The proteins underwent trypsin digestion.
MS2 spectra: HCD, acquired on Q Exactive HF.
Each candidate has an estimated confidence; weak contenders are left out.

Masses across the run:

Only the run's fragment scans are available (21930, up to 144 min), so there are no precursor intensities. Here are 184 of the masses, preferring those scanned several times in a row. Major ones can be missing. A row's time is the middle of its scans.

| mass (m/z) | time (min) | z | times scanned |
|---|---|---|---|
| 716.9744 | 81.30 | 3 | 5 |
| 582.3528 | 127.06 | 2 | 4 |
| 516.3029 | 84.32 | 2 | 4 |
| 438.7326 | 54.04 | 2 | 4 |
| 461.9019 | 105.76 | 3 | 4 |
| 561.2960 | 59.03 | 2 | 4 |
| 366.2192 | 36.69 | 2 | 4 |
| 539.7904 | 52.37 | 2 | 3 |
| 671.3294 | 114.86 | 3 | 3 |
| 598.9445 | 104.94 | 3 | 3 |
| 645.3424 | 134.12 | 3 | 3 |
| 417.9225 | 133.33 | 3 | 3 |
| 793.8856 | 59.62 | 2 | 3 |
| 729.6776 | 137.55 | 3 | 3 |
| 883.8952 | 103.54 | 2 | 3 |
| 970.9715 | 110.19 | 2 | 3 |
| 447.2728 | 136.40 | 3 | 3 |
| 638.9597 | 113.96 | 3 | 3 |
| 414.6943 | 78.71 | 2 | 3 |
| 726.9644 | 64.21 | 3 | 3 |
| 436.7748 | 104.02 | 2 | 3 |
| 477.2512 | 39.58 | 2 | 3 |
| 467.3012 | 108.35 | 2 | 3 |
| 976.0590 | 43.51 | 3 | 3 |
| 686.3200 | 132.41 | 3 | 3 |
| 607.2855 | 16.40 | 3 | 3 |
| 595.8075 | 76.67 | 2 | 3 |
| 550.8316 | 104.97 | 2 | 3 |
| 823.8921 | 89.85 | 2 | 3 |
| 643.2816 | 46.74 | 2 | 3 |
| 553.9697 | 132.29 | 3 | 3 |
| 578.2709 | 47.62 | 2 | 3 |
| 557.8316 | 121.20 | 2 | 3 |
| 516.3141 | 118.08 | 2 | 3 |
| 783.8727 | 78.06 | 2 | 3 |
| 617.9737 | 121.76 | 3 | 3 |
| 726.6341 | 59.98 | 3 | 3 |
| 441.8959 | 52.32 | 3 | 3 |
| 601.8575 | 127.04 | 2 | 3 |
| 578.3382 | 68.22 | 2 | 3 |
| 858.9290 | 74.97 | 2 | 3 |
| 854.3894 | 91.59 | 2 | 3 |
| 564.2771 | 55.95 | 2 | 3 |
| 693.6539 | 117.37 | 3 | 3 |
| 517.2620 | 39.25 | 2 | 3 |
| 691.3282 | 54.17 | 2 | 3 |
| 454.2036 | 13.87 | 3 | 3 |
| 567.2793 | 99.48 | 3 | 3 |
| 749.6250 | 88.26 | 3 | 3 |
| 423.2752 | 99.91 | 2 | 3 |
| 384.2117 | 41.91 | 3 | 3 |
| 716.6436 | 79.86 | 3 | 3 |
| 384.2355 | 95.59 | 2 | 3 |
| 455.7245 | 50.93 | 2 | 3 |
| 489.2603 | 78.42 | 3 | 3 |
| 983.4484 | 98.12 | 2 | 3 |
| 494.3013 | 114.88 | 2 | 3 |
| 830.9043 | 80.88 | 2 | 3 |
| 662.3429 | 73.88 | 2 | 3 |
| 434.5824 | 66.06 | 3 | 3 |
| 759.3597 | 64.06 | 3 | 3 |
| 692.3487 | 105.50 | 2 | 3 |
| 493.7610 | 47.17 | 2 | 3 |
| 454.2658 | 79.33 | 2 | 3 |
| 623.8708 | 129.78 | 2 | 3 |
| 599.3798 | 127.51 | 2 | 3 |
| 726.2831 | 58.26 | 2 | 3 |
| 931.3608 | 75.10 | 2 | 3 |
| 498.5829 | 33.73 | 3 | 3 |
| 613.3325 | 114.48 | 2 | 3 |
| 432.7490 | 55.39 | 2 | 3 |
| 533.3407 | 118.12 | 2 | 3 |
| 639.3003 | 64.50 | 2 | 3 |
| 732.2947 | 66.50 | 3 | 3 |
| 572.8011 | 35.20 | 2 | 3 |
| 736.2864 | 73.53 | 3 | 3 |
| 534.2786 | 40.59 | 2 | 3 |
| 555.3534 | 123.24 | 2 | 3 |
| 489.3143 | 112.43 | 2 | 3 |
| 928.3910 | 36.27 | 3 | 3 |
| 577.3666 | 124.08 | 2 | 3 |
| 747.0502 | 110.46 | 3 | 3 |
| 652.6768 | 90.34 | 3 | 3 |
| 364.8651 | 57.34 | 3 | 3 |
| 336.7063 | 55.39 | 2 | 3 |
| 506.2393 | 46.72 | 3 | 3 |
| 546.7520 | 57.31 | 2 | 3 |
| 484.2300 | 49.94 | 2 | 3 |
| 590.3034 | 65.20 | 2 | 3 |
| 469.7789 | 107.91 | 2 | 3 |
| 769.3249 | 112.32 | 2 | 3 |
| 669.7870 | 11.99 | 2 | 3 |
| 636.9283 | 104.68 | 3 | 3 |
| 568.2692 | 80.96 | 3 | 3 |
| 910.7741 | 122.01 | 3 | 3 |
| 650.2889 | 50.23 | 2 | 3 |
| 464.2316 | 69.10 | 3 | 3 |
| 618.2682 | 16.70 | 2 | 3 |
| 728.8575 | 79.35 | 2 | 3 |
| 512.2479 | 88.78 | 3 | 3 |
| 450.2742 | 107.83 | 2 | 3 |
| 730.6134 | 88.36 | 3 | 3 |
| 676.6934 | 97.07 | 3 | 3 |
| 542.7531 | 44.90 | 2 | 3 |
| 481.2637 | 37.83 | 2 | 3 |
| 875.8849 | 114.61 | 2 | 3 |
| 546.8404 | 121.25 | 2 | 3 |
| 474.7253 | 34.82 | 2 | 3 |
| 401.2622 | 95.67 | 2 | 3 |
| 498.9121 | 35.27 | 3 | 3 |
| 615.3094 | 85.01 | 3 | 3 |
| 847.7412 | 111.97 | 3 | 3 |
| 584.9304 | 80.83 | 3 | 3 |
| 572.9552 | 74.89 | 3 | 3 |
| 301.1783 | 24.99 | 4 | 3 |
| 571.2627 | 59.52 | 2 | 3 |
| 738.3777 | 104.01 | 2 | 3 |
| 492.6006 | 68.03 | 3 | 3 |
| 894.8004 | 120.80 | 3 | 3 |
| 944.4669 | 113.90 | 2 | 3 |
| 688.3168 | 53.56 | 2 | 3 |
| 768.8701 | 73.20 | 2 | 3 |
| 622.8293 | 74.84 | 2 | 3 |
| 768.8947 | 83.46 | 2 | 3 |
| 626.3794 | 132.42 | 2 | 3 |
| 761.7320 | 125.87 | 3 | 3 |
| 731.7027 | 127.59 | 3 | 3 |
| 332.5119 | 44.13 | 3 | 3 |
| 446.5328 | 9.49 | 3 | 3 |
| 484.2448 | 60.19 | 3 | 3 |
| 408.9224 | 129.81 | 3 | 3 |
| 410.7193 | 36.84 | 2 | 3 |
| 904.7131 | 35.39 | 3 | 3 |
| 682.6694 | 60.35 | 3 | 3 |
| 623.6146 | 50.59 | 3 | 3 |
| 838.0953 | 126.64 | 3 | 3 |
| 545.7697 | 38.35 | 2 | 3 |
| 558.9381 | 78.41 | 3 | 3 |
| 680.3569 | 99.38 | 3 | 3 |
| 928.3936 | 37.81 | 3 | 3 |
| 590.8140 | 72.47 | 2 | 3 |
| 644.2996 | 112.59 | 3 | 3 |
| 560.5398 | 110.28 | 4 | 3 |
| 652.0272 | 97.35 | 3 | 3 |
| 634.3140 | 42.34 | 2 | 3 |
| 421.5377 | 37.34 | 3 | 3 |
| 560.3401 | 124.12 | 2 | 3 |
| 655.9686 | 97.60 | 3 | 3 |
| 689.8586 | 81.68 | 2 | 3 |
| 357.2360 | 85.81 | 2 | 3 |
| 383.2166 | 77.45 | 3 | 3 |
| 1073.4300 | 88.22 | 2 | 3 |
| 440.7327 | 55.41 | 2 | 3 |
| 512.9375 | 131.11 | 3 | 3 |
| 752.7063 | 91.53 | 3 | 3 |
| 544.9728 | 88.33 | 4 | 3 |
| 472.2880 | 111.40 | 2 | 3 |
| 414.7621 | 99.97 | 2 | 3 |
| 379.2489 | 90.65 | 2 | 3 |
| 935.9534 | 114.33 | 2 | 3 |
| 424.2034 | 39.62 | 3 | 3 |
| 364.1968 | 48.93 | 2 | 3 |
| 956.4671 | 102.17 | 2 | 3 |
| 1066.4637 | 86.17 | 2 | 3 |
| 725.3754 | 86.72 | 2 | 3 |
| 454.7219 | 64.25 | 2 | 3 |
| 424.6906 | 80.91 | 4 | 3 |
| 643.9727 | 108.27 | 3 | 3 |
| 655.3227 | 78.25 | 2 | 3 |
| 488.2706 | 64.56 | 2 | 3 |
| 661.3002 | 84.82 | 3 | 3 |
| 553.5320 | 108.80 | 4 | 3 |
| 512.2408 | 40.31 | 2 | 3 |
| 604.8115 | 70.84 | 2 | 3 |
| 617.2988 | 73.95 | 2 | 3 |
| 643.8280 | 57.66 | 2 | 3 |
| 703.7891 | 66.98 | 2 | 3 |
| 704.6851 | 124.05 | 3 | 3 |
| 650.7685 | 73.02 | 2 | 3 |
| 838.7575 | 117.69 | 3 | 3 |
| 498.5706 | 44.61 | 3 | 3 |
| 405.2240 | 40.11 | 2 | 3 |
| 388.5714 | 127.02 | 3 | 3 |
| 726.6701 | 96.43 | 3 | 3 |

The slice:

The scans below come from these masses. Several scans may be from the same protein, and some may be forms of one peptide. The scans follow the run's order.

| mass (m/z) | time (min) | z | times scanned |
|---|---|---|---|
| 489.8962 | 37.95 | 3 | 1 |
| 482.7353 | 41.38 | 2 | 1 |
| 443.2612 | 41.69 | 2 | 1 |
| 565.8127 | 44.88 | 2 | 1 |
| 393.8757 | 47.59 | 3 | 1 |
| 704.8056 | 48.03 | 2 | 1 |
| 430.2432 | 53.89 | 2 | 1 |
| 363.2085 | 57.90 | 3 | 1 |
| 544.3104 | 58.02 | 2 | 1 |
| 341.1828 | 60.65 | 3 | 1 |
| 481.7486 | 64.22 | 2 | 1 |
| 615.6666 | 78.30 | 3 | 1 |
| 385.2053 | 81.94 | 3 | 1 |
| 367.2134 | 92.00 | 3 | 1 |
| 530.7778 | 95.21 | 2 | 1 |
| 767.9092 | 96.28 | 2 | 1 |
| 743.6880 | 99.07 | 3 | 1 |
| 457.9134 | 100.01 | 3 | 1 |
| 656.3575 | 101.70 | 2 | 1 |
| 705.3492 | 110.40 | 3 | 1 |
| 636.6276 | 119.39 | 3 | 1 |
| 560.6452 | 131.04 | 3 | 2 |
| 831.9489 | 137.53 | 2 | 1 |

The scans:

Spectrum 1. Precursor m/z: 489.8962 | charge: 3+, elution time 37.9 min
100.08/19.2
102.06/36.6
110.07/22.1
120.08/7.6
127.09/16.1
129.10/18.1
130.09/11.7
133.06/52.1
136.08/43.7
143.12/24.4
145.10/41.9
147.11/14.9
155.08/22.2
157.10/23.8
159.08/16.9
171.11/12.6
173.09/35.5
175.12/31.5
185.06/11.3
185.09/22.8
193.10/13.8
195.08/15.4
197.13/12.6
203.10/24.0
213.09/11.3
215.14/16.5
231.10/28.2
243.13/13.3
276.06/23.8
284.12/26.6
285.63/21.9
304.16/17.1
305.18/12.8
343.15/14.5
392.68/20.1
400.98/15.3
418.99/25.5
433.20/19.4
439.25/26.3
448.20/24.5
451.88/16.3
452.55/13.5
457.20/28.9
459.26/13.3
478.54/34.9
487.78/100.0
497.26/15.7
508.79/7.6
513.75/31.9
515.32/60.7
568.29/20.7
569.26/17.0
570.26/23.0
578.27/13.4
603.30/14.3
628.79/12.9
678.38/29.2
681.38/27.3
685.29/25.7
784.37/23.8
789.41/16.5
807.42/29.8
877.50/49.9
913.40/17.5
Assignment: NPTEIEVDHEER
Probability: 0.99
Alternatives: -
Fragment matches: y1 (175.12), y2 (304.16), y3 (433.20), y4 (570.26), y4^2+ (285.63), y5 (685.29), y5^2+ (343.15), y6 (784.37), y6^2+ (392.68), y7 (913.40), y7^2+ (457.20), y8^2+ (513.75), y9^2+ (578.27), y10^2+ (628.79), y7-H2O^2+ (448.20), y9-H2O^2+ (569.26), b2-NH3 (195.08), Imm-E (102.06), Imm-H (110.07)

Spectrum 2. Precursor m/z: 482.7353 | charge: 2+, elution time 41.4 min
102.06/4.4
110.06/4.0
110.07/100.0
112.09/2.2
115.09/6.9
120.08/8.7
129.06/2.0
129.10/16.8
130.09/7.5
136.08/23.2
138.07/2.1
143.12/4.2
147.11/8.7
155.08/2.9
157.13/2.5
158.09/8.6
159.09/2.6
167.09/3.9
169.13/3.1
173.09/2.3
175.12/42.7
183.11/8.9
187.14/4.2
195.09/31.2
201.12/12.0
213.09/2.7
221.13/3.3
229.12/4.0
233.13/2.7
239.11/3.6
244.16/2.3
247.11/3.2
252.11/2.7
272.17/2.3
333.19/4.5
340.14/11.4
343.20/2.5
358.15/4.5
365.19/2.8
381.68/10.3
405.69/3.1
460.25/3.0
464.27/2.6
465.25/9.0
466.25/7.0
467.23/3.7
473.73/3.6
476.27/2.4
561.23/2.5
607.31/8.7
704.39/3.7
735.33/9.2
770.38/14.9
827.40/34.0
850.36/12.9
Assignment: HGYFVADR
Probability: 0.99
Alternatives: -
Fragment matches: y1 (175.12), y4 (460.25), y5 (607.31), y6 (770.38), y7 (827.40), b2 (195.09), b3 (358.15), y1-NH3 (158.09), y7-NH3^2+ (405.69), b3-H2O (340.14), a2 (167.09), precursor-H2O^2+ (473.73), internal-GYFV (467.23), Imm-H (110.07), Imm-R-NH3 (112.09), Imm-F (120.08), Imm-Y (136.08)

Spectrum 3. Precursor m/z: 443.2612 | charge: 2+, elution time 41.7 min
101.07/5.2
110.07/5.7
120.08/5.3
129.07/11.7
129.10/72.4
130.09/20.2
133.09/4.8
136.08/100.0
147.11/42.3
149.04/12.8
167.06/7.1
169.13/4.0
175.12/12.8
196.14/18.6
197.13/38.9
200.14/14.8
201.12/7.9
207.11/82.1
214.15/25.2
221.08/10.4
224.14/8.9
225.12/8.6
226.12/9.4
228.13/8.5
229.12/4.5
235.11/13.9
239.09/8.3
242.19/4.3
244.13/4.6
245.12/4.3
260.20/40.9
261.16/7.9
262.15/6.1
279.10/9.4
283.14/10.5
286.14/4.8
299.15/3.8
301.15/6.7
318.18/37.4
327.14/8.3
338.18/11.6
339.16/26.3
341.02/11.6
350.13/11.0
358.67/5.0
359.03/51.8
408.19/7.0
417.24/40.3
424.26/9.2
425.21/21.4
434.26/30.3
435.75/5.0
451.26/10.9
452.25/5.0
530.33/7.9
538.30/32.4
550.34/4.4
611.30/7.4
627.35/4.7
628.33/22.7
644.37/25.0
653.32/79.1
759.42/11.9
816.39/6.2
Assignment: QINIVGNK
Probability: 0.99
Alternatives: -
Fragment matches: y1 (147.11), y2 (261.16), y3 (318.18), y4 (417.24), y5 (530.33), y6 (644.37), y1-H2O (129.10), y1-NH3 (130.09), y2-NH3 (244.13), y3-NH3 (301.15), y6-NH3 (627.35), b2-H2O (224.14), b2-NH3 (225.12), b3-H2O (338.18), b3-NH3 (339.16), b4-H2O (451.26), b4-NH3 (452.25), b5-H2O (550.34), a1 (101.07), a2 (214.15), precursor-H2O^2+ (434.26)

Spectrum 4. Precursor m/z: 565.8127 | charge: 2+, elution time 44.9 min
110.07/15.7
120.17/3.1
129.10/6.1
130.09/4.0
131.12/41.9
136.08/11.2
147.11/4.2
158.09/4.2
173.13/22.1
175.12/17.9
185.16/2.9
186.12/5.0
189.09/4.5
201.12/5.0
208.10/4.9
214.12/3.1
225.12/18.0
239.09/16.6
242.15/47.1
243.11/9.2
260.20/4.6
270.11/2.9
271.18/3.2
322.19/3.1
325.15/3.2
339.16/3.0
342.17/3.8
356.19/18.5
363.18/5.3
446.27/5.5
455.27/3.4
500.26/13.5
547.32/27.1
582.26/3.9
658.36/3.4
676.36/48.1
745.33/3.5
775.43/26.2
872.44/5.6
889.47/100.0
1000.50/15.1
Assignment: LQNVETSAIR
Probability: 0.99
Alternatives: -
Fragment matches: y1 (175.12), y4 (446.27), y5 (547.32), y6 (676.36), y7 (775.43), y8 (889.47), b2 (242.15), b3 (356.19), b4 (455.27), y1-NH3 (158.09), y2-NH3 (271.18), y6-H2O (658.36), y8-NH3 (872.44), y9-NH3 (1000.50), y9-H2O^2+ (500.26), b2-NH3 (225.12), b3-NH3 (339.16), internal-NV-CO (186.12), internal-TS (189.09), internal-NV (214.12), internal-QN (243.11)

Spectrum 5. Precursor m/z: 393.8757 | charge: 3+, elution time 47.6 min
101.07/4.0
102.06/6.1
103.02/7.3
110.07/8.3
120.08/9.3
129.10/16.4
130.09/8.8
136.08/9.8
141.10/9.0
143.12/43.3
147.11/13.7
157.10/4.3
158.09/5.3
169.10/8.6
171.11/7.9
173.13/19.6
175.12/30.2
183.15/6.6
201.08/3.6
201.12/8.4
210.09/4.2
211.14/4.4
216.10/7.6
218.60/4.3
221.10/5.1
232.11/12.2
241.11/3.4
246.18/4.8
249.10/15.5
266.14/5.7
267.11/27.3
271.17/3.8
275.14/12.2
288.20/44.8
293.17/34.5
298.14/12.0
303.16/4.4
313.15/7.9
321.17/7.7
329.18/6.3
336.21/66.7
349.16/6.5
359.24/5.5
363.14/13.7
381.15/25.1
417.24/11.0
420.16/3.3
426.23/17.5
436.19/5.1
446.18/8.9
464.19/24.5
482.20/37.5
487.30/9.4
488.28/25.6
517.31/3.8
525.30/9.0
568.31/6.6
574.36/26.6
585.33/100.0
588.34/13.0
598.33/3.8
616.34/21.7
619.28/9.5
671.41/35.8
Assignment: EHNTIPAELR
Probability: 0.99
Alternatives: -
Fragment matches: y1 (175.12), y2 (288.20), y3 (417.24), y4 (488.28), y5 (585.33), y5^2+ (293.17), b2 (267.11), b3 (381.15), b4 (482.20), y1-NH3 (158.09), y2-NH3 (271.17), y5-NH3 (568.31), b2-H2O (249.10), b3-H2O (363.14), b4-H2O (464.19), a1 (102.06), internal-PA-CO (141.10), internal-PA (169.10), internal-IP-CO (183.15), internal-IP (211.14), internal-NT (216.10), internal-PAE (298.14), internal-NTI (329.18), internal-NTIP (426.23), Imm-H (110.07)

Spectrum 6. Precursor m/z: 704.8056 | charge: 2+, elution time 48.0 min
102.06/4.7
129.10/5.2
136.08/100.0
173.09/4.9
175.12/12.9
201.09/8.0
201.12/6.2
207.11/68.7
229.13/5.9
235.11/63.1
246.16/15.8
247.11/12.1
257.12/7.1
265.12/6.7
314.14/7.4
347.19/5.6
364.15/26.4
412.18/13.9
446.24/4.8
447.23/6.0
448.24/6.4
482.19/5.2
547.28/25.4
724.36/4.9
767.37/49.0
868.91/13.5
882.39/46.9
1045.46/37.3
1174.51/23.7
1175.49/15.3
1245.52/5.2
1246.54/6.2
Assignment: YAEYDGYTAEAR
Probability: 0.99
Alternatives: -
Fragment matches: y1 (175.12), y2 (246.16), y4 (446.24), y5 (547.28), y7 (767.37), y8 (882.39), y9 (1045.46), y10 (1174.51), b2 (235.11), b3 (364.15), y2-NH3 (229.13), a2 (207.11), internal-TA (173.09), internal-AE (201.09), internal-YT-H2O (247.11), internal-YT (265.12), Imm-E (102.06), Imm-Y (136.08)

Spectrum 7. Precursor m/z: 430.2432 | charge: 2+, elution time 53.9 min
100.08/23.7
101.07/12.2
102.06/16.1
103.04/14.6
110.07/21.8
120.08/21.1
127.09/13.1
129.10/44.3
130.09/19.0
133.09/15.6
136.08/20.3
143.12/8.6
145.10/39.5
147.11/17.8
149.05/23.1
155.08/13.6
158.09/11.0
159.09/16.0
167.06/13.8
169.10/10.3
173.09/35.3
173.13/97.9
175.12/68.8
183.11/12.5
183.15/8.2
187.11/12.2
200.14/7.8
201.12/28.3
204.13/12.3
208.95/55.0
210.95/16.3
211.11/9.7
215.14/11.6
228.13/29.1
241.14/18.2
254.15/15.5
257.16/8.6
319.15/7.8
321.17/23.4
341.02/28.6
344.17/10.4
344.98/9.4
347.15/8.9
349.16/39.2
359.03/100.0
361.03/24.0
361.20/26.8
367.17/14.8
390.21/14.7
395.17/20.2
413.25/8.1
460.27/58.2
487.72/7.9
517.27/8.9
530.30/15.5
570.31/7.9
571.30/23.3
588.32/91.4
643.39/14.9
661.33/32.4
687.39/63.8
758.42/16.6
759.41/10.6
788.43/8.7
Assignment: ATVQVWR
Probability: 0.99
Alternatives: -
Fragment matches: y1 (175.12), y2 (361.20), y3 (460.27), y4 (588.32), y5 (687.39), b2 (173.09), y1-NH3 (158.09), y2-NH3 (344.17), y4-NH3 (571.30), b2-H2O (155.08), b3-H2O (254.15), a2 (145.10), Imm-Q (101.07), Imm-W (159.09)

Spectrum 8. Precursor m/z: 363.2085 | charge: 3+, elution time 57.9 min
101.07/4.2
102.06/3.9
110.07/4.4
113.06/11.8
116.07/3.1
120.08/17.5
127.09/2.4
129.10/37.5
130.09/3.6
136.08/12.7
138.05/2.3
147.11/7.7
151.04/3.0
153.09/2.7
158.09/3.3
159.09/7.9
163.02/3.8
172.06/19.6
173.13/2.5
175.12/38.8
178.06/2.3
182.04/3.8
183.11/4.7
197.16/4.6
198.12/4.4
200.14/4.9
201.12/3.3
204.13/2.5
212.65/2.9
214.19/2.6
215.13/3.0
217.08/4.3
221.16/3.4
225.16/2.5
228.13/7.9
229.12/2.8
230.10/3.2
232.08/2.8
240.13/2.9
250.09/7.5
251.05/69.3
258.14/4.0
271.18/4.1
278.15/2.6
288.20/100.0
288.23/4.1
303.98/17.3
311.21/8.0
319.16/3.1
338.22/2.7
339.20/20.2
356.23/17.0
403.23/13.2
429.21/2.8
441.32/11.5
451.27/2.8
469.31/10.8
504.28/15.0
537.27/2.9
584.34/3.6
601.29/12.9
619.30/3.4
Assignment: KINIDTDIR
Probability: 0.99
Alternatives: -
Fragment matches: y1 (175.12), y2 (288.20), y3 (403.23), y4 (504.28), y5 (619.30), b3 (356.23), b4 (469.31), b5 (584.34), y1-NH3 (158.09), y2-NH3 (271.18), y5-H2O (601.29), b2-NH3 (225.16), b3-H2O (338.22), b3-NH3 (339.20), a2 (214.19), a4 (441.32), internal-IN-CO (200.14), internal-ID-CO (201.12), internal-DT (217.08), internal-IN (228.13), internal-ID (229.12)

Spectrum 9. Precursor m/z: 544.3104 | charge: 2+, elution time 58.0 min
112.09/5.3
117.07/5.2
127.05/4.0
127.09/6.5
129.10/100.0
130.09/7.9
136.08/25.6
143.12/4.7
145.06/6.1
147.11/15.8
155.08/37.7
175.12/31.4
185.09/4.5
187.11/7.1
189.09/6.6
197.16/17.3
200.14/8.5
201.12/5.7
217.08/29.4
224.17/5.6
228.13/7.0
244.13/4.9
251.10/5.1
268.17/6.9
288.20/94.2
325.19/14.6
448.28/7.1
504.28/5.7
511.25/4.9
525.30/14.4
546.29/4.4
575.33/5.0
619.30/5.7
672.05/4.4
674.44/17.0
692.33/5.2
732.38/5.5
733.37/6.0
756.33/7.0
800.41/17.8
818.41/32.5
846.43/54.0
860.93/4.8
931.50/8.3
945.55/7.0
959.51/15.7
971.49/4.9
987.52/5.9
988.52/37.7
The same neutral mass as scan 8, in a different charge state and at about the same time. The peaks in common include scan 8's y1, y2, y4 and y5.
Assignment: KINIDTDIR
Probability: 0.99
Alternatives: -
Fragment matches: y1 (175.12), y2 (288.20), y4 (504.28), y5 (619.30), y6 (732.38), y7 (846.43), y8 (959.51), b7 (800.41), y4-NH3^2+ (244.13), b2-H2O (224.17), Imm-R-NH3 (112.09)

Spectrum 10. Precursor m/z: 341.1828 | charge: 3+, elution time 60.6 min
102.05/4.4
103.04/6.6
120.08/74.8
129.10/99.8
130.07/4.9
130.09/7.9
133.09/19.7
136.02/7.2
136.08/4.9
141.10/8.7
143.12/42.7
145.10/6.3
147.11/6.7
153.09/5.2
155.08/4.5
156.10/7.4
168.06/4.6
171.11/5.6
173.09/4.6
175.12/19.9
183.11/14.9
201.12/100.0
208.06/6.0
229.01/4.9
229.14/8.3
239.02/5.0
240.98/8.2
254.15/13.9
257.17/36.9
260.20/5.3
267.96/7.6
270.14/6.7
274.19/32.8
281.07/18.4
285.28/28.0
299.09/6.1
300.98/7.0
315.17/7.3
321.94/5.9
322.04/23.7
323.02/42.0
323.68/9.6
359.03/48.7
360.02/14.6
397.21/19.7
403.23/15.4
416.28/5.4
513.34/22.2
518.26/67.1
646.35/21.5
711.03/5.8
Assignment: DLFKDEVR
Probability: 0.99
Alternatives: -
Fragment matches: y1 (175.12), y2 (274.19), y3 (403.23), y4 (518.26), y5 (646.35), y5^2+ (323.68), y6^2+ (397.21), y5-NH3^2+ (315.17), a2 (201.12), Imm-E (102.05), Imm-F (120.08)

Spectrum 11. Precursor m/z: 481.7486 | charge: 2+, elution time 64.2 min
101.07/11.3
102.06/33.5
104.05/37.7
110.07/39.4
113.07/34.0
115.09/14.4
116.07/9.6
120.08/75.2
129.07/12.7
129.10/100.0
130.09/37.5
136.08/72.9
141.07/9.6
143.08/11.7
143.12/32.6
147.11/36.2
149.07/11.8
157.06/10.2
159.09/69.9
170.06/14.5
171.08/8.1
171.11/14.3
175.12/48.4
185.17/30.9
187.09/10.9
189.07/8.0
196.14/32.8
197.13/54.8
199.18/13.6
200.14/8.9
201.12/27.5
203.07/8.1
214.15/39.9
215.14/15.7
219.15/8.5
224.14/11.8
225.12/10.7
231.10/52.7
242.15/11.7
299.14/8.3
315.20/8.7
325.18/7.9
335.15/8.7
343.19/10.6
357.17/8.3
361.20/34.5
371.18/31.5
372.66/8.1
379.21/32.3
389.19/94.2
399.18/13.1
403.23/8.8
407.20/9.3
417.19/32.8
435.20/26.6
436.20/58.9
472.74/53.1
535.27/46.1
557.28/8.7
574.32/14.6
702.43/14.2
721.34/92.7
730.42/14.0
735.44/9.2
Assignment: QLWVTC(cam)R
Probability: 0.98
Alternatives: -
Fragment matches: y1 (175.12), y2 (335.15), y3 (436.20), y4 (535.27), y5 (721.34), b2 (242.15), b2-H2O (224.14), b2-NH3 (225.12), a1 (101.07), a2 (214.15), precursor-H2O^2+ (472.74), Imm-W (159.09)

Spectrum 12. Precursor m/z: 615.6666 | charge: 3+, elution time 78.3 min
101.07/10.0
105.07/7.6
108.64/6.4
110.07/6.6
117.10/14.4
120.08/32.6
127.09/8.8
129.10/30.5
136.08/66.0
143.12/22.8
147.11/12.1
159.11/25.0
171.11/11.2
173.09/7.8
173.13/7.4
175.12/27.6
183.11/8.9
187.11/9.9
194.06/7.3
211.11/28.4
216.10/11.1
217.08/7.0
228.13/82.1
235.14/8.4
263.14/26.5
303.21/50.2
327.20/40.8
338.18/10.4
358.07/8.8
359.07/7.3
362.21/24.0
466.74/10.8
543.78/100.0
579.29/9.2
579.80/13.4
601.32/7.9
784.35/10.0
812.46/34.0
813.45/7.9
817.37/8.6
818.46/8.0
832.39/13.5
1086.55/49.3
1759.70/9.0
Assignment: VQVVYVAPGN(deam)GGTALDKR
Probability: 0.75
Alternatives: -
Fragment matches: y1 (175.12), y2 (303.21), y9^2+ (466.74), y11 (1086.55), y11^2+ (543.78), y12^2+ (579.29), b2 (228.13), b3 (327.20), b2-NH3 (211.11), internal-VA-CO (143.12), internal-VA (171.11), internal-TA (173.09), internal-GGT (216.10), internal-VY-CO (235.14), internal-VY (263.14), internal-VVY (362.21), Imm-Q (101.07), Imm-Y (136.08)

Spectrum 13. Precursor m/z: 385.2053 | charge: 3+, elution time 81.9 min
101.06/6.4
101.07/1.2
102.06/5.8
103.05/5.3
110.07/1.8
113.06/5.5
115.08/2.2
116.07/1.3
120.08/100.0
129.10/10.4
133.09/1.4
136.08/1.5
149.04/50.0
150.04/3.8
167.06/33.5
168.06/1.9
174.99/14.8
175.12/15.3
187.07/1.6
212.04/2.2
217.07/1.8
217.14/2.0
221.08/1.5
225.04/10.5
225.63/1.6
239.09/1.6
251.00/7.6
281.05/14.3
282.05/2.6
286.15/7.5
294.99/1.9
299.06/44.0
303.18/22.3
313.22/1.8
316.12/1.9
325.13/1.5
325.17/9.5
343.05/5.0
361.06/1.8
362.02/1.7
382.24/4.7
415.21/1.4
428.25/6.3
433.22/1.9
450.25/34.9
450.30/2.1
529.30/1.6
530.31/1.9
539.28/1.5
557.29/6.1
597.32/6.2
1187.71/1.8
Assignment: KLADEFFQR
Probability: 0.99
Alternatives: -
Fragment matches: y1 (175.12), y2 (303.18), y3 (450.25), y3^2+ (225.63), y4 (597.32), b3 (313.22), b4 (428.25), b5 (557.29), y2-NH3 (286.15), y3-NH3 (433.22), b5-H2O (539.28), a5 (529.30), internal-AD (187.07), internal-ADE (316.12), Imm-Q (101.07), Imm-E (102.06), Imm-F (120.08)

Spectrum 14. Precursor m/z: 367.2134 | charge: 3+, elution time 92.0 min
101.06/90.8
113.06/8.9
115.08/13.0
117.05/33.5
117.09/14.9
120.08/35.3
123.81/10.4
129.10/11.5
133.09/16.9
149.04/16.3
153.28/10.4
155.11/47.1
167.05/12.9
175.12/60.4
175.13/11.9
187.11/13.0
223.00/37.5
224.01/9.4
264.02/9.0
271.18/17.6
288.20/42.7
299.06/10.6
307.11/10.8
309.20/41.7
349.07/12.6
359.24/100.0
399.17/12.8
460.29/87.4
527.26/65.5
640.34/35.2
Assignment: KPWDITALR
Probability: 0.99
Alternatives: -
Fragment matches: y1 (175.12), y2 (288.20), y3 (359.24), y4 (460.29), b4 (527.26), b5 (640.34), y2-NH3 (271.18), internal-PWD (399.17)

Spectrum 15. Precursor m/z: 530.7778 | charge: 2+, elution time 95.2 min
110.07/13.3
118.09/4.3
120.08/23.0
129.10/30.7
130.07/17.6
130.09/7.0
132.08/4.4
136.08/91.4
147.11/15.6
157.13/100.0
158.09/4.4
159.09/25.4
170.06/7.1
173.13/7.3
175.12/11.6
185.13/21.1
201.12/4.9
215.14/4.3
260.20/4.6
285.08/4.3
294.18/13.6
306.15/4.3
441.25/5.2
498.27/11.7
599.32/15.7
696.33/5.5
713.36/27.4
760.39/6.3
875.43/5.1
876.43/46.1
Assignment: ALYNTGFFK
Probability: 0.99
Alternatives: -
Fragment matches: y1 (147.11), y2 (294.18), y3 (441.25), y4 (498.27), y5 (599.32), y6 (713.36), y7 (876.43), b2 (185.13), y1-H2O (129.10), y1-NH3 (130.09), y6-NH3 (696.33), a2 (157.13), internal-TGF (306.15), Imm-F (120.08), Imm-Y (136.08)

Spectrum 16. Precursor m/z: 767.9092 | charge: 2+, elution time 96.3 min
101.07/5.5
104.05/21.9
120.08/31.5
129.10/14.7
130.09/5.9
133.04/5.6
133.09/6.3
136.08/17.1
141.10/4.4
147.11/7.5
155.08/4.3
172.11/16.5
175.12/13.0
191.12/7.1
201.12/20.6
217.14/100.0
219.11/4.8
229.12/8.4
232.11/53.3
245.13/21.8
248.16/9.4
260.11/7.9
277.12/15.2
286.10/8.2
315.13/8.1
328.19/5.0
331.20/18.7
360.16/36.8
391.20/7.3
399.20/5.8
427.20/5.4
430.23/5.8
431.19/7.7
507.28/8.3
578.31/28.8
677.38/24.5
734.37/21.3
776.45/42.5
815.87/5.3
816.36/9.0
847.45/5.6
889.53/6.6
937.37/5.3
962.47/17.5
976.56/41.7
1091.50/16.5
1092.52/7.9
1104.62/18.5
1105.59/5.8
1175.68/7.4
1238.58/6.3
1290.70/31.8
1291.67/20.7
Assignment: MIDAQSIVVASTATK
Probability: 0.99
Alternatives: -
Fragment matches: y1 (147.11), y2 (248.16), y5 (507.28), y6 (578.31), y7 (677.38), y8 (776.45), y9 (889.53), y10 (976.56), y11 (1104.62), y12 (1175.68), y13 (1290.70), b2 (245.13), b3 (360.16), b4 (431.19), y1-H2O (129.10), y1-NH3 (130.09), a2 (217.14), internal-SI (201.12), internal-ID (229.12), internal-DAQ (315.13), Imm-Q (101.07), Imm-M (104.05)

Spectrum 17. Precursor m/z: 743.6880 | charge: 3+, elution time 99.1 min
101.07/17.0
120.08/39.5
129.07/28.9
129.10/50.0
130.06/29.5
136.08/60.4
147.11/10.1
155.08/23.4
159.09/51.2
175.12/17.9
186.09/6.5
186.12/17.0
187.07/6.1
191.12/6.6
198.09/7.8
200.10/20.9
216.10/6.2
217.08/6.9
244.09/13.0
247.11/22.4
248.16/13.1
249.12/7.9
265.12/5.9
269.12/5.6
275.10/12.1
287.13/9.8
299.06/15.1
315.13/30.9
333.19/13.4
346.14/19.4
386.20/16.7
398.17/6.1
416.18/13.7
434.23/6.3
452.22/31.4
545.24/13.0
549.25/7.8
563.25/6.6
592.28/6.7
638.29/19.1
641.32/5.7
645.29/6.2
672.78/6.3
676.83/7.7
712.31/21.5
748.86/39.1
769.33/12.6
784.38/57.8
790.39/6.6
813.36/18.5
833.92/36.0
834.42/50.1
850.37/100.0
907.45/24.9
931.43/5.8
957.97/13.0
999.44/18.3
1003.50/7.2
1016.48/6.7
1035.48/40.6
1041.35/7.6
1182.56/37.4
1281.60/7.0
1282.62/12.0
Assignment: AGADTFVAGSAVFGKPDADGGYR
Probability: 0.99
Alternatives: -
Fragment matches: y1 (175.12), y4 (452.22), y6 (638.29), y8 (850.37), y10 (1035.48), y11 (1182.56), y12^2+ (641.32), y13^2+ (676.83), y15^2+ (748.86), y16^2+ (784.38), y17^2+ (833.92), y18^2+ (907.45), y19^2+ (957.97), b2 (129.07), b3 (200.10), b4 (315.13), b5 (416.18), b6 (563.25), b5-H2O (398.17), b6-H2O (545.24), a2 (101.07), a4 (287.13), internal-GK (186.12), internal-AD (187.07), internal-AGS-H2O (198.09), internal-AGS (216.10), internal-DT (217.08), internal-GAD (244.09), internal-TF (249.12), internal-FGK (333.19), Imm-F (120.08), Imm-Y (136.08), y17^2+ iso1 (834.42)

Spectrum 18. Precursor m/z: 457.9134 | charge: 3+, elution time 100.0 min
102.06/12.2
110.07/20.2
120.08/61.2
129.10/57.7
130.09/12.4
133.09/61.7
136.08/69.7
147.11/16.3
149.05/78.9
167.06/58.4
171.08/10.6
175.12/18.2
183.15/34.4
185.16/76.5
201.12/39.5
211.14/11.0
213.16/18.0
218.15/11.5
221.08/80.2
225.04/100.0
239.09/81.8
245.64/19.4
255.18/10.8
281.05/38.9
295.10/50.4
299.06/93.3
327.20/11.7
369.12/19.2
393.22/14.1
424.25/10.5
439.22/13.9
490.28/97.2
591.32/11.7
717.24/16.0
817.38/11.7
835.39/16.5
Assignment: VINPIEDTPAFR
Probability: 0.99
Alternatives: -
Fragment matches: y1 (175.12), y4 (490.28), y4^2+ (245.64), y5 (591.32), y7 (835.39), b2 (213.16), b3 (327.20), b4 (424.25), y7-H2O (817.38), a2 (185.16), Imm-E (102.06), Imm-F (120.08)

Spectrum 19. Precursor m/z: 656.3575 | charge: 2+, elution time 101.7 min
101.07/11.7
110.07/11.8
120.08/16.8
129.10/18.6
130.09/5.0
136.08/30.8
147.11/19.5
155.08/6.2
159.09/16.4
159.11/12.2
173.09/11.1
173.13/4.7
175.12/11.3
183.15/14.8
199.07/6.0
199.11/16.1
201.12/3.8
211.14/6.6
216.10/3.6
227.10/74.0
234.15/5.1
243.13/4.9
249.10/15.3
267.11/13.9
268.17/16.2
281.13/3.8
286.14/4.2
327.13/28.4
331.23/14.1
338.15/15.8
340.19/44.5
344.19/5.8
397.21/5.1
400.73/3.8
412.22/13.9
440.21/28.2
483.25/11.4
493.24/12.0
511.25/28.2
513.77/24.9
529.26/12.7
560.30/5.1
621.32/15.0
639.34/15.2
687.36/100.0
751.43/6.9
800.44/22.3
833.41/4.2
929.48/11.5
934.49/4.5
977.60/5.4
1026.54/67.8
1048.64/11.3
Assignment: ATLPELPAAMAAR
Probability: 0.99
Alternatives: -
Fragment matches: y1 (175.12), y7 (687.36), y7^2+ (344.19), y8 (800.44), y8^2+ (400.73), y9 (929.48), y10 (1026.54), y10^2+ (513.77), b2 (173.09), b2-H2O (155.08), b3-H2O (268.17), internal-LPE (340.19)

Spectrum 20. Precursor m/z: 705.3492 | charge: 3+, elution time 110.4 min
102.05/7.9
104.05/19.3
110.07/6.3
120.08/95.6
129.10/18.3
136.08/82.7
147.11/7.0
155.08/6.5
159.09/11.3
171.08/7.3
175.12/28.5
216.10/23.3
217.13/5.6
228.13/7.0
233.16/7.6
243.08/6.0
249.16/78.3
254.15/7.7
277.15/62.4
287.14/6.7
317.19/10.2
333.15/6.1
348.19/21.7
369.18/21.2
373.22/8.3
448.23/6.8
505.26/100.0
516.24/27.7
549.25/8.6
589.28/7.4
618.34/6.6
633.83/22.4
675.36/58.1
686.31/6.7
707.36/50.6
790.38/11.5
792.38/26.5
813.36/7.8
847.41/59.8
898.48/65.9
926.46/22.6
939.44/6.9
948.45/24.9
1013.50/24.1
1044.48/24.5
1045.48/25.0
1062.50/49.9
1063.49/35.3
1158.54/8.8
Assignment: IYAASTNAFINTGDGLGMAAR
Probability: 0.99
Alternatives: -
Fragment matches: y1 (175.12), y3 (317.19), y4 (448.23), y5 (505.26), y6 (618.34), y7 (675.36), y8 (790.38), y9 (847.41), y10 (948.45), y11 (1062.50), b2 (277.15), b3 (348.19), b8 (792.38), b9 (939.44), y11-H2O (1044.48), y11-NH3 (1045.48), y12-NH3 (1158.54), a2 (249.16), internal-TN (216.10), internal-IN (228.13), internal-TNA (287.14), internal-NAF (333.15), Imm-M (104.05), Imm-F (120.08), Imm-Y (136.08)

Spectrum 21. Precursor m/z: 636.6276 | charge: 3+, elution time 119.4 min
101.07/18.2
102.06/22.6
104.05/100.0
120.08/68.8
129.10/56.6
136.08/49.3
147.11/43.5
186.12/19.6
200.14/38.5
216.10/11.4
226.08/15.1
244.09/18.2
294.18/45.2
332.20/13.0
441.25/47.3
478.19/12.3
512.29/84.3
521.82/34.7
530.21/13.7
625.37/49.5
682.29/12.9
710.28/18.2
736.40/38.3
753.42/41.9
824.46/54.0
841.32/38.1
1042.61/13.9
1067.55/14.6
Assignment: MGDKDYMNEAQLAFFK
Probability: 0.99
Alternatives: -
Fragment matches: y1 (147.11), y2 (294.18), y3 (441.25), y4 (512.29), y5 (625.37), y6 (753.42), y7 (824.46), y9 (1067.55), b6 (710.28), b7 (841.32), b8^2+ (478.19), y1-H2O (129.10), y6-NH3 (736.40), a6 (682.29), internal-NE-CO (216.10), internal-NE-H2O (226.08), internal-NE (244.09), internal-LAF (332.20), Imm-Q (101.07), Imm-E (102.06), Imm-M (104.05), Imm-F (120.08), Imm-Y (136.08)

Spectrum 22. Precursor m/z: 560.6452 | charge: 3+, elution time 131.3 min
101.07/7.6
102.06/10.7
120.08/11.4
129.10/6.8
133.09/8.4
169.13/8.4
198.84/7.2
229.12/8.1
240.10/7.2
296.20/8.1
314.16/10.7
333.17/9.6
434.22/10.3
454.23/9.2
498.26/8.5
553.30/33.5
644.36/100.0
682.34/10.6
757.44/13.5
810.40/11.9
Assignment: QEPVVEQLLPLTADK
Probability: 0.99
Alternatives: -
Fragment matches: y3 (333.17), y4 (434.22), y6 (644.36), y7 (757.44), b4 (454.23), b5 (553.30), b6 (682.34), b7 (810.40), y1-H2O (129.10), b2-H2O (240.10), a1 (101.07), internal-VE (229.12), internal-PVV (296.20), internal-PLTAD (498.26), Imm-E (102.06)

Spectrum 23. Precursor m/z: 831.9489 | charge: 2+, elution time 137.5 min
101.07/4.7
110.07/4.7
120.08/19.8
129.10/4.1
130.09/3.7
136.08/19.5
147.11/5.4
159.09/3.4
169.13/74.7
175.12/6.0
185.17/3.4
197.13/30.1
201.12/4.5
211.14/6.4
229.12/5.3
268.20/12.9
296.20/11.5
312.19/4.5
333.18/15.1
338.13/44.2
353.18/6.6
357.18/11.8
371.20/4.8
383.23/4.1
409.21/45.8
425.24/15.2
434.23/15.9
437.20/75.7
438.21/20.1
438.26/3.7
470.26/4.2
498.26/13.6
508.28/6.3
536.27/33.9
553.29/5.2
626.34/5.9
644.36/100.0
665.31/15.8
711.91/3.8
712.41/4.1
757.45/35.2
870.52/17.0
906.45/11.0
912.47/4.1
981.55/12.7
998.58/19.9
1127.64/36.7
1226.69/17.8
Compared with scan 22, the neutral mass is about 17.03 Da lighter. Shared peaks include that scan's y3, y4, y6 and y7. Moved by the same mass: scan 22's b4 to 437.20, b5 to 536.27, b6 to 665.31.
Assignment: (pyro)-QEPVVEQLLPLTADK
Probability: 0.99
Alternatives: -
Fragment matches: y1 (147.11), y3 (333.18), y4 (434.23), y6 (644.36), y7 (757.45), y8 (870.52), y9 (998.58), y10 (1127.64), y11 (1226.69), y13^2+ (711.91), b3 (338.13), b4 (437.20), b5 (536.27), b6 (665.31), b8 (906.45), y1-H2O (129.10), y1-NH3 (130.09), y6-H2O (626.34), y9-NH3 (981.55), a4 (409.21), internal-PV-CO (169.13), internal-PV (197.13), internal-VE-CO (201.12), internal-LP (211.14), internal-VE (229.12), internal-PVV (296.20), internal-PLT (312.19), internal-VEQ (357.18), internal-PLTA (383.23), internal-EPVV (425.24), internal-VEQL (470.26), internal-PLTAD (498.26), internal-PVVEQ (553.29), Imm-Q (101.07), y13^2+ iso1 (712.41)

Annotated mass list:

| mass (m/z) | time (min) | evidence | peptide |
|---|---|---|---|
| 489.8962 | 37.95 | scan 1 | NPTEIEVDHEER |
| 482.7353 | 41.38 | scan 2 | HGYFVADR |
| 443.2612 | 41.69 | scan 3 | QINIVGNK |
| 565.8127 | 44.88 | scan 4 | LQNVETSAIR |
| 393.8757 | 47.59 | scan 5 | EHNTIPAELR |
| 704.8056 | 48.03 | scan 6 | YAEYDGYTAEAR |
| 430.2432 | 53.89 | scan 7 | ATVQVWR |
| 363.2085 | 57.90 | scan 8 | KINIDTDIR |
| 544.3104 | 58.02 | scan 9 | KINIDTDIR |
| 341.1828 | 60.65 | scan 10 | DLFKDEVR |
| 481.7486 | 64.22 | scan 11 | QLWVTC(cam)R |
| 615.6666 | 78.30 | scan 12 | VQVVYVAPGN(deam)GGTALDKR (uncertain) |
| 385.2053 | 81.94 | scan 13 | KLADEFFQR |
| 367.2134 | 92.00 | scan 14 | KPWDITALR |
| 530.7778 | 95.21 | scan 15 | ALYNTGFFK |
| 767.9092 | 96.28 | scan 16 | MIDAQSIVVASTATK |
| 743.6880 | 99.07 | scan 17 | AGADTFVAGSAVFGKPDADGGYR |
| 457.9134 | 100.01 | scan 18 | VINPIEDTPAFR |
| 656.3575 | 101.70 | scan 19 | ATLPELPAAMAAR |
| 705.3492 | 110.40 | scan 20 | IYAASTNAFINTGDGLGMAAR |
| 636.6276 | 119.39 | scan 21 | MGDKDYMNEAQLAFFK |
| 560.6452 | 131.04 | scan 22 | QEPVVEQLLPLTADK |
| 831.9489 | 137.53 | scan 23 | (pyro)-QEPVVEQLLPLTADK |